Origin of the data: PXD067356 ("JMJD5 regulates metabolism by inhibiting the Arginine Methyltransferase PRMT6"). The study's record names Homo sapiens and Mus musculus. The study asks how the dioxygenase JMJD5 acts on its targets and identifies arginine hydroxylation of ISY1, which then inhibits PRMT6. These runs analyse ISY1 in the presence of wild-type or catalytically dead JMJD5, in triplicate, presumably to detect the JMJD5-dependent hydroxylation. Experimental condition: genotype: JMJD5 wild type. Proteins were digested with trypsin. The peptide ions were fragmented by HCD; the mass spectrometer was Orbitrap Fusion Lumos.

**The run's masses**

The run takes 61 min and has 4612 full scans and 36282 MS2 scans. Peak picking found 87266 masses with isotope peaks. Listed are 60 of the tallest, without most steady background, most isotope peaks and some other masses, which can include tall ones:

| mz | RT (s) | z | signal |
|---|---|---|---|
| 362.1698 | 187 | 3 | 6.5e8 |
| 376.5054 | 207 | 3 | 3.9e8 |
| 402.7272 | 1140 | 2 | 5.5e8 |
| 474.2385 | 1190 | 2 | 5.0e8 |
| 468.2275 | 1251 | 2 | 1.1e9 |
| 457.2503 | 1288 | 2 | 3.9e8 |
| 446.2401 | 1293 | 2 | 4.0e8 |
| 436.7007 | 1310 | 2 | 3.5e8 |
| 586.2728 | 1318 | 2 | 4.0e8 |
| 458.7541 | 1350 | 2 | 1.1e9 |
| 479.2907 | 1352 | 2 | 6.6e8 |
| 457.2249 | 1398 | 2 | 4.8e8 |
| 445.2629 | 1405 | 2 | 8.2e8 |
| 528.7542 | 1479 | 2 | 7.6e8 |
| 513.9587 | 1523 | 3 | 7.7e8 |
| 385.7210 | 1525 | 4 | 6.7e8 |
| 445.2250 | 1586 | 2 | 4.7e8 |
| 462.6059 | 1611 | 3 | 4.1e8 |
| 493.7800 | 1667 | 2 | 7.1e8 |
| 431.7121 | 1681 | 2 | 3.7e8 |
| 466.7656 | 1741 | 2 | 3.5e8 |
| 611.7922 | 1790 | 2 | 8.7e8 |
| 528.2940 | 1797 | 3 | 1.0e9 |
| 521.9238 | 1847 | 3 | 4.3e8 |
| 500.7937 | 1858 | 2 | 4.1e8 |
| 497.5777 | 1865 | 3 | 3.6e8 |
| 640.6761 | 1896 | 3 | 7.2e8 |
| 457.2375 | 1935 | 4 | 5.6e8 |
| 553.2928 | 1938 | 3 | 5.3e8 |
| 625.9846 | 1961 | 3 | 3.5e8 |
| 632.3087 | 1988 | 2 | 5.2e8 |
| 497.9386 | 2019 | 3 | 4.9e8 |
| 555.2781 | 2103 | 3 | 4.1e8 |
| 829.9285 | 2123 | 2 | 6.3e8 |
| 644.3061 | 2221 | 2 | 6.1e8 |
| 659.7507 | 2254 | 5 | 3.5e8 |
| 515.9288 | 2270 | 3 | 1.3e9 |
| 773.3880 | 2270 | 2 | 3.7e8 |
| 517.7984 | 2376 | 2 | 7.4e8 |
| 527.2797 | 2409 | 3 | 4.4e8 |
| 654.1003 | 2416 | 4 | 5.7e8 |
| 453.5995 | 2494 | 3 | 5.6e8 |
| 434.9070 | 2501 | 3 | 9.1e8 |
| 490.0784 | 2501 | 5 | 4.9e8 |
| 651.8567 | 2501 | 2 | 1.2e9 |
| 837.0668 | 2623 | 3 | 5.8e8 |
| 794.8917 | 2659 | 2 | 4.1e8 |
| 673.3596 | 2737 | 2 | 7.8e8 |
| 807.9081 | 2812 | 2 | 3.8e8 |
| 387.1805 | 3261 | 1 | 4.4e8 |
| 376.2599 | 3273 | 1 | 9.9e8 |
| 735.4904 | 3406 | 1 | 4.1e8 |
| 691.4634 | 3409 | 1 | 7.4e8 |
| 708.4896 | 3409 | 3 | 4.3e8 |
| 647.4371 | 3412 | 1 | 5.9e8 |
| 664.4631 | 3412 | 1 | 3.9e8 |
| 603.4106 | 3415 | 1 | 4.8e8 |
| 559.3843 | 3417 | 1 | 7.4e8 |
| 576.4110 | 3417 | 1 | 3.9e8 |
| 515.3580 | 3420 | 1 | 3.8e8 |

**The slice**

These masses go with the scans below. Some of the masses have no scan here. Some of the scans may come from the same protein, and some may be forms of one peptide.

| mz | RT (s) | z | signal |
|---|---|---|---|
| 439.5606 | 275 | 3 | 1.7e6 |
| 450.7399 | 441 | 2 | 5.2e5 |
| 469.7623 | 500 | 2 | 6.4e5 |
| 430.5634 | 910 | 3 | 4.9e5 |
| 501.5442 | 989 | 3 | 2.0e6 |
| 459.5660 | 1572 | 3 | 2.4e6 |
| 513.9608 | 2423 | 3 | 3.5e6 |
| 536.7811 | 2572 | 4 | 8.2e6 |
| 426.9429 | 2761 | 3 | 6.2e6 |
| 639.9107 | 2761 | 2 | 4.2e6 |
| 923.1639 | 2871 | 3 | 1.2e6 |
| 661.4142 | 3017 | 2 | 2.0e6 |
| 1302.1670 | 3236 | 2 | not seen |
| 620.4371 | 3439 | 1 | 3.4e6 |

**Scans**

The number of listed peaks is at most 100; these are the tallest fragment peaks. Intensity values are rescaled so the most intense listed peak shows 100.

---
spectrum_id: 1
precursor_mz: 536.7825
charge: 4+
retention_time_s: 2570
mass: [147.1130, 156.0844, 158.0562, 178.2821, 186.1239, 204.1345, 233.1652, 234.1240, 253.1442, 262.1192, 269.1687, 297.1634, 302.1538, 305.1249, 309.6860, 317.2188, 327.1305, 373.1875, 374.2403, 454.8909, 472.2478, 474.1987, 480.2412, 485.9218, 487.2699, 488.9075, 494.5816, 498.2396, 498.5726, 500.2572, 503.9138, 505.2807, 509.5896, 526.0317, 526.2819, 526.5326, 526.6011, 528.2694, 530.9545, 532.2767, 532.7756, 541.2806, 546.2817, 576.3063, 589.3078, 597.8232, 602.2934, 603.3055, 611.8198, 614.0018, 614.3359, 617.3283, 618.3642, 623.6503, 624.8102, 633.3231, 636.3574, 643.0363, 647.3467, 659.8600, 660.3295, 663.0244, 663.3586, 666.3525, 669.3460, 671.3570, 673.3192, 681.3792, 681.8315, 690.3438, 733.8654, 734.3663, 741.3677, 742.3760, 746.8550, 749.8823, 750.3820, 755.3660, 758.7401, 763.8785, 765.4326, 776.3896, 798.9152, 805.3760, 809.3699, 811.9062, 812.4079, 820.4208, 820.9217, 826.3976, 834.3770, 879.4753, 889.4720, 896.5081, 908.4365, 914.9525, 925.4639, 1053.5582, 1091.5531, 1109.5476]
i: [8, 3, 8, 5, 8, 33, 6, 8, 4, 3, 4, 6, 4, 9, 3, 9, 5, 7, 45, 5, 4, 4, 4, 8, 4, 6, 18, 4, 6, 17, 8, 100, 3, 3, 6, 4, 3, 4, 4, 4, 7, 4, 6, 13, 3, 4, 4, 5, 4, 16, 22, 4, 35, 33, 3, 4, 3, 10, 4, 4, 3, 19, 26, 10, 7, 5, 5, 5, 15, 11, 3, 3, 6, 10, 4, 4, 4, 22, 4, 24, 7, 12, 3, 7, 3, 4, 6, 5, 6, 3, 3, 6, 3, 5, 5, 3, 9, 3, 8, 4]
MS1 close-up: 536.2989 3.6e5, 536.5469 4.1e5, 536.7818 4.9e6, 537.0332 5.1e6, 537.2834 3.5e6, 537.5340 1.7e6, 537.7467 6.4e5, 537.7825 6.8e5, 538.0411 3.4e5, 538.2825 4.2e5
What each peak is: no assignments
Peptide: unknown

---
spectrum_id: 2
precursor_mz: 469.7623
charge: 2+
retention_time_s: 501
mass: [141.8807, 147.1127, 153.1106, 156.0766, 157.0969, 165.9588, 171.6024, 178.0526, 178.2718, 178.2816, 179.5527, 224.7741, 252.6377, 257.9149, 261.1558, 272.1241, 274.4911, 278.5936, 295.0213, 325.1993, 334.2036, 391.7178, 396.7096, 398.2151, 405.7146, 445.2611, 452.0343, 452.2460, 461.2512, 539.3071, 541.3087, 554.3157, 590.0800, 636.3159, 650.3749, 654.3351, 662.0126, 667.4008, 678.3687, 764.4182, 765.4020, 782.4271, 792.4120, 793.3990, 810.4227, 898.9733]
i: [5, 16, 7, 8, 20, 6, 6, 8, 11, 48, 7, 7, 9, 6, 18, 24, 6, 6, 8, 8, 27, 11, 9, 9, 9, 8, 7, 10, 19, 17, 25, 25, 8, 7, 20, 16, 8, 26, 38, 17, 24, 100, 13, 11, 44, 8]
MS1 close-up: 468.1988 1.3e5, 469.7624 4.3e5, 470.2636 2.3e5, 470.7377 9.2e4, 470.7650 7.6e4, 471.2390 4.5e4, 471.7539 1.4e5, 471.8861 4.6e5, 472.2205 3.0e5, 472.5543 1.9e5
What each peak is: y1 = 147.1127 | y2 = 261.1558 | y3 = 398.2151 | y4 = 554.3157 | y5 = 667.4008 | y5++ = 334.2036 | y6 = 782.4271 | y6++ = 391.7178 | b2 = 157.0969 | b3 = 272.1241 | b5 = 541.3087 | b6 = 678.3687 | b7 = 792.4120 | b7++ = 396.7096 | y5-NH3 = 650.3749 | y6-H2O = 764.4182 | y6-NH3 = 765.4020 | parent-NH3++ = 461.2512
Peptide: GVDIRHNK
Conf.: 99%
From: Large ribosomal subunit protein eL18 (RPL18, Q07020)

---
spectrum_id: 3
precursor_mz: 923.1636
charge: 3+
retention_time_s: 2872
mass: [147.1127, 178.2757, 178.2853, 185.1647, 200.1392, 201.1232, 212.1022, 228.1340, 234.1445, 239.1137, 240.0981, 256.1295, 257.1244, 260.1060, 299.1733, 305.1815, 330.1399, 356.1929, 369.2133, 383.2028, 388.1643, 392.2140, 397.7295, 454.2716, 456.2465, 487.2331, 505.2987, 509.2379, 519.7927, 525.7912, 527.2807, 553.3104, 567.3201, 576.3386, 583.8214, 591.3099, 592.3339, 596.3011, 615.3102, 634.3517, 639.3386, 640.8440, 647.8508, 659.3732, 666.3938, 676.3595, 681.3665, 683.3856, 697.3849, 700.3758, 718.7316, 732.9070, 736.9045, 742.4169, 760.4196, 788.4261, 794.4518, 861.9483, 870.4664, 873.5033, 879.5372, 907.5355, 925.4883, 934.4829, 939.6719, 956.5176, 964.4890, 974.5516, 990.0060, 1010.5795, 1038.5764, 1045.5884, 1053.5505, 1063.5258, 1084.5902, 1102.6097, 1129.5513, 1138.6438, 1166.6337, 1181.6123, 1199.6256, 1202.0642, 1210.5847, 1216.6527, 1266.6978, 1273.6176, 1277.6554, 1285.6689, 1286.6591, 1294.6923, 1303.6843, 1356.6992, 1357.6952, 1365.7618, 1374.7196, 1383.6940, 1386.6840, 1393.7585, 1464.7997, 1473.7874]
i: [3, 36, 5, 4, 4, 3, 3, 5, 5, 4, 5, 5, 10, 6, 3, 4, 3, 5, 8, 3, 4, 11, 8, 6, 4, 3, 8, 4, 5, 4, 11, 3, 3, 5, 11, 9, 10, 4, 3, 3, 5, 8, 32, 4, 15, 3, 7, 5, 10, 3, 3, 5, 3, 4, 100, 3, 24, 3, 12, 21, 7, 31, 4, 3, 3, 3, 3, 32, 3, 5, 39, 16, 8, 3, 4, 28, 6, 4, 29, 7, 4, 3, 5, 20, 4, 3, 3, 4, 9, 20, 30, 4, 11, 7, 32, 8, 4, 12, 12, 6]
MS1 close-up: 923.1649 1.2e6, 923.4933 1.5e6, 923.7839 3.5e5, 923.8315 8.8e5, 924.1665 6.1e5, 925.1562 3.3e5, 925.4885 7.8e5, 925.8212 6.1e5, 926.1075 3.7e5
What each peak is: y1 = 147.1127 | y2 = 234.1445 | y3 = 305.1815 | y4 = 392.2140 | y5 = 505.2987 | y6 = 576.3386 | y8 = 760.4196 | y9 = 873.5033 | y10 = 974.5516 | y11 = 1045.5884 | y12 = 1102.6097 | y13 = 1216.6527 | y14 = 1303.6843 | y15 = 1374.7196 | y16 = 1473.7874 | b5 = 567.3201 | b6 = 666.3938 | b7 = 794.4518 | b7++ = 397.7295 | b8 = 907.5355 | b8++ = 454.2716 | b9 = 1038.5764 | b9++ = 519.7927 | b10 = 1166.6337 | b10++ = 583.8214 | b11 = 1294.6923 | b11++ = 647.8508 | b12 = 1393.7585 | b12++ = 697.3849 | b13 = 1464.7997 | b13++ = 732.9070 | b16++ = 861.9483 | y12-H2O = 1084.5902 | y13-NH3 = 1199.6256 | y14-H2O = 1285.6689 | y14-NH3 = 1286.6591 | y15-H2O = 1356.6992 | y15-NH3 = 1357.6952 | b11-NH3 = 1277.6554 | b11-NH3++ = 639.3386 | a8 = 879.5372 | a9 = 1010.5795 | a10 = 1138.6438 | a11 = 1266.6978 | a12 = 1365.7618 | int(VQ-CO) = 200.1392 | int(LS) = 201.1232 | int(VQ) = 228.1340 | int(PSA) = 256.1295 | int(QQ) = 257.1244 | int(MQ) = 260.1060 | int(AVQ) = 299.1733 | int(ASNG) = 330.1399 | int(QQV) = 356.1929 | int(LPSA) = 369.2133 | int(PER) = 383.2028 | int(MQQ) = 388.1643 | int(PSALS) = 456.2465 | int(MQQV) = 487.2331 | int(PSALSA) = 527.2807 | int(PERAV) = 553.3104 | int(PERAVQ) = 681.3665
Peptide: IPERAVQLMQQVASNGATLPSALSASK
Conf.: 99%
From: BAR/IMD domain-containing adapter protein 2 (BAIAP2, Q9UQB8)

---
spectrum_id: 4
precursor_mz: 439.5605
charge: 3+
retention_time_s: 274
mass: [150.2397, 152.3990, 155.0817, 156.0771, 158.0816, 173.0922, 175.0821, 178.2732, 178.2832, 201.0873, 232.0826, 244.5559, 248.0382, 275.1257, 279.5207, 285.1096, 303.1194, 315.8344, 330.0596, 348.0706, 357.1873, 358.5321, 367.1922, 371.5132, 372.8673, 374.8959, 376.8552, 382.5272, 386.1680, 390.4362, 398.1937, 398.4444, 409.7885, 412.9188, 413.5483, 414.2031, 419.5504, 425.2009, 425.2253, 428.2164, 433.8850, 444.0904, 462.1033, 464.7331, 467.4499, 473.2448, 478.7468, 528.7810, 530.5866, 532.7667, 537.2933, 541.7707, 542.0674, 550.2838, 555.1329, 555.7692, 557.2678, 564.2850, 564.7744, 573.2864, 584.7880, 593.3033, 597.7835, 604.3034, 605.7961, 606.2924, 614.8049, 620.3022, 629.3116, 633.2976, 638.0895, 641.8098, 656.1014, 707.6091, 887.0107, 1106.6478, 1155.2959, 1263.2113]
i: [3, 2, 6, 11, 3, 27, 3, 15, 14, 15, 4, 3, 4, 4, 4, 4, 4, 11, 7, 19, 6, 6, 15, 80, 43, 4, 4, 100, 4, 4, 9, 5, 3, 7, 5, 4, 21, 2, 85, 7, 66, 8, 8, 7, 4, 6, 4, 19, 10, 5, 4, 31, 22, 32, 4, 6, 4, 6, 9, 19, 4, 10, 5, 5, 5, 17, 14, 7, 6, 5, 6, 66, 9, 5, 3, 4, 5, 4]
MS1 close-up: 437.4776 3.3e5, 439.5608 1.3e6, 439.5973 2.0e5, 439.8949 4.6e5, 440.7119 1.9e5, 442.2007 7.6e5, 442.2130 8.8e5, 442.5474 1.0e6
What each peak is: no assignments
Peptide: not identified

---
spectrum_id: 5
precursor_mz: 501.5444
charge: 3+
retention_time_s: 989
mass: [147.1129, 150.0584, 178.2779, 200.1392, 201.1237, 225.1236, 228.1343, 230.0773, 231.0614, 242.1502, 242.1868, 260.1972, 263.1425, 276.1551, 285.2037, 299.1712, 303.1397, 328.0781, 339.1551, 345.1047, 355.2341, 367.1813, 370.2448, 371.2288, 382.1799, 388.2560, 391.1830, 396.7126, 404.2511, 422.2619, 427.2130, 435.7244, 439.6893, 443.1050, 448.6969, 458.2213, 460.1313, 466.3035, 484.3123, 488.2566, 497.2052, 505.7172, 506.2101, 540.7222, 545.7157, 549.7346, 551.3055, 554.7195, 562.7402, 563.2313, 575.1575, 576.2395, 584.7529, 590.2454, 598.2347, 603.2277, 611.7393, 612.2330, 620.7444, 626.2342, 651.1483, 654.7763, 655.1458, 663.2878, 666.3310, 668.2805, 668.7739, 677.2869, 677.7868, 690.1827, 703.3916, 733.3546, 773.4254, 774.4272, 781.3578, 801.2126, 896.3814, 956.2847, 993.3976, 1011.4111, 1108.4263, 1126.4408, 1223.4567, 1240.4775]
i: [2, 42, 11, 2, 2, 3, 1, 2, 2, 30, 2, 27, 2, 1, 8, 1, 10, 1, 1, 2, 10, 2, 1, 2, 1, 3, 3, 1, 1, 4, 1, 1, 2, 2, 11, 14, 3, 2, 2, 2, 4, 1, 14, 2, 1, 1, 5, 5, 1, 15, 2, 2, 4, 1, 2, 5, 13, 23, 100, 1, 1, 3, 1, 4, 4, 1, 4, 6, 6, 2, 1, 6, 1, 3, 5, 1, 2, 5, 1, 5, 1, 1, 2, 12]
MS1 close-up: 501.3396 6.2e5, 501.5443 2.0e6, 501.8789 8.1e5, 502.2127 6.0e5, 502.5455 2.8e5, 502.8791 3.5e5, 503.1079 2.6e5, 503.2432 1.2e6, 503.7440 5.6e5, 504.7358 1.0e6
What each peak is: y1 = 150.0584 | y2 = 263.1425 | b2 = 285.2037 | b3 = 422.2619 | b4 = 551.3055 | b4++ = 276.1551 | b5 = 666.3310 | b6 = 781.3578 | b6++ = 391.1830 | b7 = 896.3814 | b7++ = 448.6969 | b8 = 1011.4111 | b8++ = 506.2101 | b9++ = 563.2313 | b10 = 1240.4775 | b10++ = 620.7444 | b11++ = 677.2869 | b3-H2O = 404.2511 | b6-H2O++ = 382.1799 | b7-H2O++ = 439.6893 | b8-H2O = 993.3976 | b8-H2O++ = 497.2052 | b9-NH3 = 1108.4263 | b9-NH3++ = 554.7195 | b10-NH3 = 1223.4567 | b10-H2O++ = 611.7393 | b10-NH3++ = 612.2330 | b11-H2O++ = 668.2805 | b11-NH3++ = 668.7739 | int(DN) = 230.0773 | int(DD) = 231.0614 | int(DDN) = 345.1047 | int(DDDN) = 460.1313 | b11++ iso1 = 677.7868
Peptide: RKHEDDDDNDIM
Conf.: 99%
From: Transcription initiation factor TFIID subunit 9B (TAF9B, Q9HBM6)

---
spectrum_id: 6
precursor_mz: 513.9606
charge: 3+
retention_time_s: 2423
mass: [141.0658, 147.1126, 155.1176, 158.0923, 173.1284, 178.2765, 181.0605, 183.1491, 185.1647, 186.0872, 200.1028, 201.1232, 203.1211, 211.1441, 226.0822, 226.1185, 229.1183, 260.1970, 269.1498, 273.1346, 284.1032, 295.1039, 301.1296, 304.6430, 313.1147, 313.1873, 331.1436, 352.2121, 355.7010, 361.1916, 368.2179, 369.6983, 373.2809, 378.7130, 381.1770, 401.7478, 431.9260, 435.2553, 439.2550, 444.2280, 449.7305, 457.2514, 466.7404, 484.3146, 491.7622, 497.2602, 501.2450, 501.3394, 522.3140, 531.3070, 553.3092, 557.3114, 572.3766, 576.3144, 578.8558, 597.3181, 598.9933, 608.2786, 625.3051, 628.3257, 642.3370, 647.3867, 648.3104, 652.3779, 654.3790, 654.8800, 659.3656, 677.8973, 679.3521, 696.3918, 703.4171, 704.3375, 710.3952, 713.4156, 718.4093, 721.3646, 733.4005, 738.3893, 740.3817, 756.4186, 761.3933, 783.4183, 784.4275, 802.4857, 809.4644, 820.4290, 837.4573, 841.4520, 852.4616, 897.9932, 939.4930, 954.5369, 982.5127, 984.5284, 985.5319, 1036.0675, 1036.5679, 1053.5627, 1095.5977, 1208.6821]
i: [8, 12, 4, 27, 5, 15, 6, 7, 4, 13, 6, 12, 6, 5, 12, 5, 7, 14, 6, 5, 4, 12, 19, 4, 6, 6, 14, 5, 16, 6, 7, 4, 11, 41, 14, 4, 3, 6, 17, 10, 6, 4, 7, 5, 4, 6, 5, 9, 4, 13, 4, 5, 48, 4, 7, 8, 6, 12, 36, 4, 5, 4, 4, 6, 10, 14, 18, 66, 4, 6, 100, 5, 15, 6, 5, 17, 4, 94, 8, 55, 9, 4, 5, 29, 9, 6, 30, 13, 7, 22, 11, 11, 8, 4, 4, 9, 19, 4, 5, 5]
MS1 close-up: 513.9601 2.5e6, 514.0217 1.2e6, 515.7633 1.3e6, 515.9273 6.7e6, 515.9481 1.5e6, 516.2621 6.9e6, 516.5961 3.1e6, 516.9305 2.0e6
What each peak is: y1 = 147.1126 | y2 = 260.1970 | y3 = 373.2809 | y4 = 501.3394 | y5 = 572.3766 | y6 = 703.4171 | y6++ = 352.2121 | y7 = 802.4857 | y7++ = 401.7478 | y12++ = 677.8973 | y13++ = 713.4156 | b2 = 186.0872 | b6 = 625.3051 | b7 = 738.3893 | b7++ = 369.6983 | b8 = 837.4573 | y4-NH3 = 484.3146 | b6-NH3 = 608.2786 | b6-NH3++ = 304.6430 | b7-NH3 = 721.3646 | b8-NH3 = 820.4290 | a2 = 158.0923 | a7 = 710.3952 | a8 = 809.4644 | int(AQ) = 200.1028 | int(AQI) = 313.1873 | int(MAQ) = 331.1436 | int(MAQI) = 444.2280 | int(PRDAL) = 553.3092 | int(PRDALV) = 652.3779
Peptide: NAPRDALVMAQILK
Conf.: 99%
From: Transcription initiation factor TFIID subunit 9B (TAF9B, Q9HBM6)

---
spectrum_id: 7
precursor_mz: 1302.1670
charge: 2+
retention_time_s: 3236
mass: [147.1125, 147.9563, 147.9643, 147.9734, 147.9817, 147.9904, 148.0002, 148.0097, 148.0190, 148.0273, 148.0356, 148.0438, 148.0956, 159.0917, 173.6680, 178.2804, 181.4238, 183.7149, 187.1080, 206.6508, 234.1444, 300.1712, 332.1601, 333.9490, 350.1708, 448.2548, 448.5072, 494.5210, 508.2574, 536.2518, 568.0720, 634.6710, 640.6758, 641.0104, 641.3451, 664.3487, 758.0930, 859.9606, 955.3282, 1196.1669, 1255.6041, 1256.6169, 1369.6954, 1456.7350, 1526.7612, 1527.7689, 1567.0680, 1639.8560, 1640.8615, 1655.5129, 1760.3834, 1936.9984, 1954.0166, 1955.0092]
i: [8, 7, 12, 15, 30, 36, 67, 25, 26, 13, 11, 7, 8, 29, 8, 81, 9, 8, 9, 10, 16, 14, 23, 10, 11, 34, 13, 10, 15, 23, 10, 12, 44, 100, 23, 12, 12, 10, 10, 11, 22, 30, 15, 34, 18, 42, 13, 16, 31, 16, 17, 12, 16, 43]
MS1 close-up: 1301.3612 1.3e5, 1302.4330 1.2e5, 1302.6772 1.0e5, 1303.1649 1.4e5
What each peak is: y1 = 147.1125 | y2 = 234.1444 | y5 = 664.3487 | y10 = 1256.6169 | y11 = 1369.6954 | y12 = 1456.7350 | y13 = 1527.7689 | y14 = 1640.8615 | y18 = 1955.0092 | b3 = 350.1708 | b4 = 536.2518 | y18-H2O = 1936.9984 | b3-H2O = 332.1601 | a4 = 508.2574 | W immonium = 159.0917
Peptide: YSVWIGGSILASLSTFQQ[+0.9840]MWISK
Conf.: 55%
Alternatives: YSVWIGGSILASLSTFQ[+0.9840]QMWISK (40%)
From: Actin, cytoplasmic 1 (ACTB, P60709) (or a close relative)

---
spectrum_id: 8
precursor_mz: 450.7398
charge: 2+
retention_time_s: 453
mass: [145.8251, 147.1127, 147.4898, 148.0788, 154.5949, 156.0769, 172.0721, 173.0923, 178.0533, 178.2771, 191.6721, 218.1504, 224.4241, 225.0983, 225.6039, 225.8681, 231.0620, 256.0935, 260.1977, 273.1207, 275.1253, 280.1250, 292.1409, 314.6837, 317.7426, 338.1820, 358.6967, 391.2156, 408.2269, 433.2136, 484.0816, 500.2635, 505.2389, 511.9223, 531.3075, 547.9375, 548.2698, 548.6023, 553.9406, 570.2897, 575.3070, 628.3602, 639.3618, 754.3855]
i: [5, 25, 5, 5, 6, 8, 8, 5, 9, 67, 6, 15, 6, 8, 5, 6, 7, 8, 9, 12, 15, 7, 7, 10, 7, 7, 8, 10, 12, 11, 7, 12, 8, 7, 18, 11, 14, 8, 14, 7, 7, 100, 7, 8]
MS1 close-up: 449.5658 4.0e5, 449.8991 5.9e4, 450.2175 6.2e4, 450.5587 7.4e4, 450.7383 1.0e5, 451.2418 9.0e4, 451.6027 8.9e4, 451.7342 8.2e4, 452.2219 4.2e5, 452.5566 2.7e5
What each peak is: y1 = 147.1127 | y4 = 531.3075 | y5 = 628.3602 | y5++ = 314.6837 | b2 = 172.0721 | b3 = 273.1207 | b3-NH3 = 256.0935
Peptide: NGTPPMRK
Conf.: 40%
Alternatives: other (60%)
From: Splicing factor 3B subunit 1 (SF3B1, O75533), if the peptide is right

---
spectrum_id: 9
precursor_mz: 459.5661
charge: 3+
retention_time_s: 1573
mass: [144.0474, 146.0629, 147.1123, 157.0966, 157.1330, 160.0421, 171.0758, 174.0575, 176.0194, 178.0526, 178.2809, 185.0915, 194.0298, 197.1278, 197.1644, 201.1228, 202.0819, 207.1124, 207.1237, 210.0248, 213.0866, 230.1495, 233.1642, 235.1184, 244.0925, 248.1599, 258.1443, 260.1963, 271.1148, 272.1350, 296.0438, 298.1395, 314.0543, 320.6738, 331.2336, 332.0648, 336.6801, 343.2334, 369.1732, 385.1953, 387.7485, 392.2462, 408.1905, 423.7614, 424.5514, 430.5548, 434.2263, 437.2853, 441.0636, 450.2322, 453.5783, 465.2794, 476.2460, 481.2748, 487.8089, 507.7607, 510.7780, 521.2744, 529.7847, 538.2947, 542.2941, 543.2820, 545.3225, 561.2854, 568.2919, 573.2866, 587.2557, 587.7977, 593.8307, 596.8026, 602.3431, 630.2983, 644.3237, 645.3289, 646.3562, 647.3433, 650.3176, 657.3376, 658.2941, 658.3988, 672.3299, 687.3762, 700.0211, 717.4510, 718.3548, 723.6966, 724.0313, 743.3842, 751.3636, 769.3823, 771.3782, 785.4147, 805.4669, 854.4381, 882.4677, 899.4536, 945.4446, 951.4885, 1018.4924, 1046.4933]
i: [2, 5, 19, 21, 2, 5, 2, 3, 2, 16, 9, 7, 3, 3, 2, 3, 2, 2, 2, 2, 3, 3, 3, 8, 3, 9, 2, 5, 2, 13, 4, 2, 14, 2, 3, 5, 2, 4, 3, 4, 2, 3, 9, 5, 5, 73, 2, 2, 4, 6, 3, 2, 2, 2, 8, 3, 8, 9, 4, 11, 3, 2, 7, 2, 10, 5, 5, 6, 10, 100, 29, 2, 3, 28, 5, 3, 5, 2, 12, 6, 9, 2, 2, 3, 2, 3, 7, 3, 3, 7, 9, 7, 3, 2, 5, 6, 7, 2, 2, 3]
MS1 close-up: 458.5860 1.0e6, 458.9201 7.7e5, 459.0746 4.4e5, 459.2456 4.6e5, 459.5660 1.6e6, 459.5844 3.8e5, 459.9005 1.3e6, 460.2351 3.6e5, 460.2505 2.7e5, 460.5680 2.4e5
What each peak is: y1 = 147.1123 | y2 = 248.1599 | y3 = 408.1905 | y4 = 521.2744 | y5 = 650.3176 | y6 = 751.3636 | y8++ = 510.7780 | y9++ = 568.2919 | y10++ = 596.8026 | y11++ = 645.3289 | y11+++ = 430.5548 | b2 = 185.0915 | y2-H2O = 230.1495 | y10-H2O++ = 587.7977 | b9-H2O = 951.4885 | b9-H2O++ = 476.2460 | a2 = 157.0966
Peptide: SPGDRLTEIC[+57.0215]TK
Conf.: 99%
From: Mediator of RNA polymerase II transcription subunit 16 (MED16, Q9Y2X0)

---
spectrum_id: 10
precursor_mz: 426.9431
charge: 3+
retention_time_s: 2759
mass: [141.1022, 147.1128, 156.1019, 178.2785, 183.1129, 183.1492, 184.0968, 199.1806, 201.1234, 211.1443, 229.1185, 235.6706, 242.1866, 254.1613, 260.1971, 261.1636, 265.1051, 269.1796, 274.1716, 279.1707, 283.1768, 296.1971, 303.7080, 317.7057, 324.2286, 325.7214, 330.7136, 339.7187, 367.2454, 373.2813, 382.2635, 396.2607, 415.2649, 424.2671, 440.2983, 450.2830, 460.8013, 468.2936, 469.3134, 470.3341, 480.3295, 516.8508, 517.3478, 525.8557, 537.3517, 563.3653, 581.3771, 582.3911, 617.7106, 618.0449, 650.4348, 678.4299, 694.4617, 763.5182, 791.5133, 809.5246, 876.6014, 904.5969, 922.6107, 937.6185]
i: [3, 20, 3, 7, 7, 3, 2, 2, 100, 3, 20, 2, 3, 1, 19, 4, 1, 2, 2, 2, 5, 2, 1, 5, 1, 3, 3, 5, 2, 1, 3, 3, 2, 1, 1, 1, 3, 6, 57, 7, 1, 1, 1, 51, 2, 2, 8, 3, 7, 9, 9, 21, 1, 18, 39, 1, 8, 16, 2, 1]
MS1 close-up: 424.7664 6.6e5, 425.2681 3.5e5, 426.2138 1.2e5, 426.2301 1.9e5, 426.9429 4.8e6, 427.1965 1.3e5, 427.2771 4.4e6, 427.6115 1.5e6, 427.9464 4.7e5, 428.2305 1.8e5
What each peak is: y1 = 147.1128 | y2 = 260.1971 | y3 = 373.2813 | y4 = 470.3341 | y4++ = 235.6706 | y8 = 937.6185 | y8++ = 469.3134 | y9++ = 525.8557 | b2 = 229.1185 | y2-H2O = 242.1866 | y8-NH3++ = 460.8013 | y9-H2O++ = 516.8508 | y9-NH3++ = 517.3478 | a2 = 201.1234 | int(LP-CO) = 183.1492 | int(LP) = 211.1443 | int(PR) = 254.1613 | int(LLP) = 324.2286 | int(LPR) = 367.2454 | int(PRLT) = 468.2936 | int(LLPR) = 480.3295 | int(PRLTPI) = 678.4299
Peptide: DLLPRLTPILK
Conf.: 99%
From: Splicing factor 3B subunit 1 (SF3B1, O75533)

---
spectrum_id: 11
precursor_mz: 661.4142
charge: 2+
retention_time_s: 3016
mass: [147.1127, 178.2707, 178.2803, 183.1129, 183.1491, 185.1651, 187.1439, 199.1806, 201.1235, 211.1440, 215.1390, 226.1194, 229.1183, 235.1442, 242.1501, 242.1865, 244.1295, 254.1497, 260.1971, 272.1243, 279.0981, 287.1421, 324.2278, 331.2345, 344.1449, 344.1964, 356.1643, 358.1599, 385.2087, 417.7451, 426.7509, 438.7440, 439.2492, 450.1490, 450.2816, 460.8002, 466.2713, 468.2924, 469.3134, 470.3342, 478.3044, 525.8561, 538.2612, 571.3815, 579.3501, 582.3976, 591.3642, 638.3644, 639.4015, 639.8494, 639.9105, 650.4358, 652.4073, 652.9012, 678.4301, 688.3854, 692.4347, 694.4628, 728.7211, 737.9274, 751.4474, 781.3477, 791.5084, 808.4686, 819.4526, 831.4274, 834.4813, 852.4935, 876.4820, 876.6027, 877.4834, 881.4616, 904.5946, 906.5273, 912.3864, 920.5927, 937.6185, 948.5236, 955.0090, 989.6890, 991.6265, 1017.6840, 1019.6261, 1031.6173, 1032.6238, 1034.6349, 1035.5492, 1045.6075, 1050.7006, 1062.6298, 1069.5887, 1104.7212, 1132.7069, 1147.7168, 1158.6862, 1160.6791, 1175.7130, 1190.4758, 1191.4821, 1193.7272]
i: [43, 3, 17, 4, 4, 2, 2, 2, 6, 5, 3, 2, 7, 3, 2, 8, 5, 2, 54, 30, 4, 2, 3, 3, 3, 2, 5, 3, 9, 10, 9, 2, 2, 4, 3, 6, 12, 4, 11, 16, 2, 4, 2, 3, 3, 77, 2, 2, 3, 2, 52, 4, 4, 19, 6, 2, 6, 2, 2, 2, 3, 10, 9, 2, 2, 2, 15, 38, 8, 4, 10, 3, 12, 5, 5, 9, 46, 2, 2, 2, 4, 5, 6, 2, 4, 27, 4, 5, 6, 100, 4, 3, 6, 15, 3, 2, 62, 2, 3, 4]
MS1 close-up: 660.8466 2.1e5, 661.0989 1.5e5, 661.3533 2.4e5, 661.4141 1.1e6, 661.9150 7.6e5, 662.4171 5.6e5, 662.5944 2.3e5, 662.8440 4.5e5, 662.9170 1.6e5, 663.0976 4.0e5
Against scan 10, this peptide measures about 43.01 Da heavier. Shared peaks include scan 10's y1, y2, y4, y8, y8++ and y9++. Moved by the same mass: scan 10's b2 to 272.1243.
What each peak is: y1 = 147.1127 | y2 = 260.1971 | y4 = 470.3342 | y5 = 571.3815 | y8 = 937.6185 | y8++ = 469.3134 | y9 = 1050.7006 | y9++ = 525.8561 | y10++ = 582.3976 | b2 = 272.1243 | b3 = 385.2087 | b5 = 638.3644 | b6 = 751.4474 | b7 = 852.4935 | b7++ = 426.7509 | b9 = 1062.6298 | b10 = 1175.7130 | y2-H2O = 242.1865 | y8-NH3 = 920.5927 | y8-NH3++ = 460.8002 | b7-H2O = 834.4813 | b7-H2O++ = 417.7451 | b8-H2O++ = 466.2713 | b9-NH3 = 1045.6075 | b10-NH3 = 1158.6862 | b10-H2O++ = 579.3501 | a2 = 244.1295 | a9 = 1034.6349 | a10 = 1147.7168 | parent-H2O++ = 652.4073 | parent-NH3++ = 652.9012 | int(LP-CO) = 183.1491 | int(LT-CO) = 187.1439 | int(LP) = 211.1440 | int(LT) = 215.1390 | int(LLP) = 324.2278 | int(PRLT) = 468.2924 | int(PRLTPI) = 678.4301
Peptide: [+43.0058]-DLLPRLTPILK
Conf.: 80%
Alternatives: other (20%)
From: Splicing factor 3B subunit 1 (SF3B1, O75533), if the peptide is right

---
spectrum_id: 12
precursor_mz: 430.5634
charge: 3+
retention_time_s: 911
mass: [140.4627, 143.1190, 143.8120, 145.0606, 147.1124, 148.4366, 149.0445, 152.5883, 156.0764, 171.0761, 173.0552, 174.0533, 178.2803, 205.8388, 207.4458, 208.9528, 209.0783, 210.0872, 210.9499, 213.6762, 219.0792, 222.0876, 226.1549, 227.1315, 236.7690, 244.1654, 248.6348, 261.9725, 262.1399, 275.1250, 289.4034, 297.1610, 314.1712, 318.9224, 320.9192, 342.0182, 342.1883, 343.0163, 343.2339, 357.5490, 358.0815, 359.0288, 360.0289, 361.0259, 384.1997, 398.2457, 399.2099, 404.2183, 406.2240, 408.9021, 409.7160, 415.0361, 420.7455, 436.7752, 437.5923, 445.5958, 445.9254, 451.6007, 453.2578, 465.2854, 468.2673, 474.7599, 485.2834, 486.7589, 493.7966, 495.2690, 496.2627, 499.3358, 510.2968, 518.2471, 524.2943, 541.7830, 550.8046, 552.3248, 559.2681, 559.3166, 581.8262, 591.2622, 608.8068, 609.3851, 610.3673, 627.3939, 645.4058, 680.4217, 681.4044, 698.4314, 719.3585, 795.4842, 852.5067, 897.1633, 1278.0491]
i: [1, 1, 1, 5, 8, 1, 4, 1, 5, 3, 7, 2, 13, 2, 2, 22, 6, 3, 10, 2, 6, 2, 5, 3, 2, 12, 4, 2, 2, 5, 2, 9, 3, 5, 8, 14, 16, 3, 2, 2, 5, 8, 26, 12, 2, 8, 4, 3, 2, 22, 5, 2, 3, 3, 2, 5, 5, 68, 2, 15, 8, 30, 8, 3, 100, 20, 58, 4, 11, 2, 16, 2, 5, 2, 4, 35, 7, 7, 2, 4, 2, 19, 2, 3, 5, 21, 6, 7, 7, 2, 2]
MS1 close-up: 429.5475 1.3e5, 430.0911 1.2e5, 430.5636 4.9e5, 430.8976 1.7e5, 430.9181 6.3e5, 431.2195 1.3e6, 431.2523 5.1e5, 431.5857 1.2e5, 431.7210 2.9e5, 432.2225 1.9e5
What each peak is: y1 = 147.1124 | y5 = 645.4058 | y7++ = 436.7752 | y8++ = 465.2854 | y9++ = 493.7966 | y10++ = 559.3166 | b2 = 173.0552 | y5-H2O = 627.3939 | y9-NH3++ = 485.2834 | y10-NH3++ = 550.8046 | a2 = 145.0606 | int(GGAR) = 342.1883
Peptide: GDMGGARTLQRK
Conf.: 99%
From: Semaphorin-4C (SEMA4C, Q9C0C4)

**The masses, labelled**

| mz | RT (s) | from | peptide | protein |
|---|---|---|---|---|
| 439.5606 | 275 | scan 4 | unknown | - |
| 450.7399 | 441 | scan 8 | NGTPPMRK (only a guess) | SF3B1, if the peptide is right |
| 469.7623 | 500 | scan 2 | GVDIRHNK | RPL18 |
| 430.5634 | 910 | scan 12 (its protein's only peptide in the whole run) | GDMGGARTLQRK | SEMA4C (rests on one peptide) |
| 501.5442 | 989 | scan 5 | RKHEDDDDNDIM | TAF9B |
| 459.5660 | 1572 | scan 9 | SPGDRLTEIC[+57.0215]TK | MED16 |
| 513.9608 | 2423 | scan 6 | NAPRDALVMAQILK | TAF9B |
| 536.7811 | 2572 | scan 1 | unknown | - |
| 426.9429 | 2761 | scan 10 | DLLPRLTPILK | SF3B1 |
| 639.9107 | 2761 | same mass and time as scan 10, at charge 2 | DLLPRLTPILK | SF3B1 |
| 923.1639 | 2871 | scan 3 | IPERAVQLMQQVASNGATLPSALSASK | BAIAP2 |
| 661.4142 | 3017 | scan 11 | [+43.0058]-DLLPRLTPILK (uncertain) | SF3B1, if the peptide is right |
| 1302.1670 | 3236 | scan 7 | YSVWIGGSILASLSTFQQ[+0.9840]MWISK (site uncertain) | ACTB (or a close relative) |
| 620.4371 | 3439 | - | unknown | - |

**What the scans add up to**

- Scans 5 and 6: 2 peptides of Transcription initiation factor TFIID subunit 9B (TAF9B, Q9HBM6). These scans cover residues 11-24 and 240-251 of its 251 residues.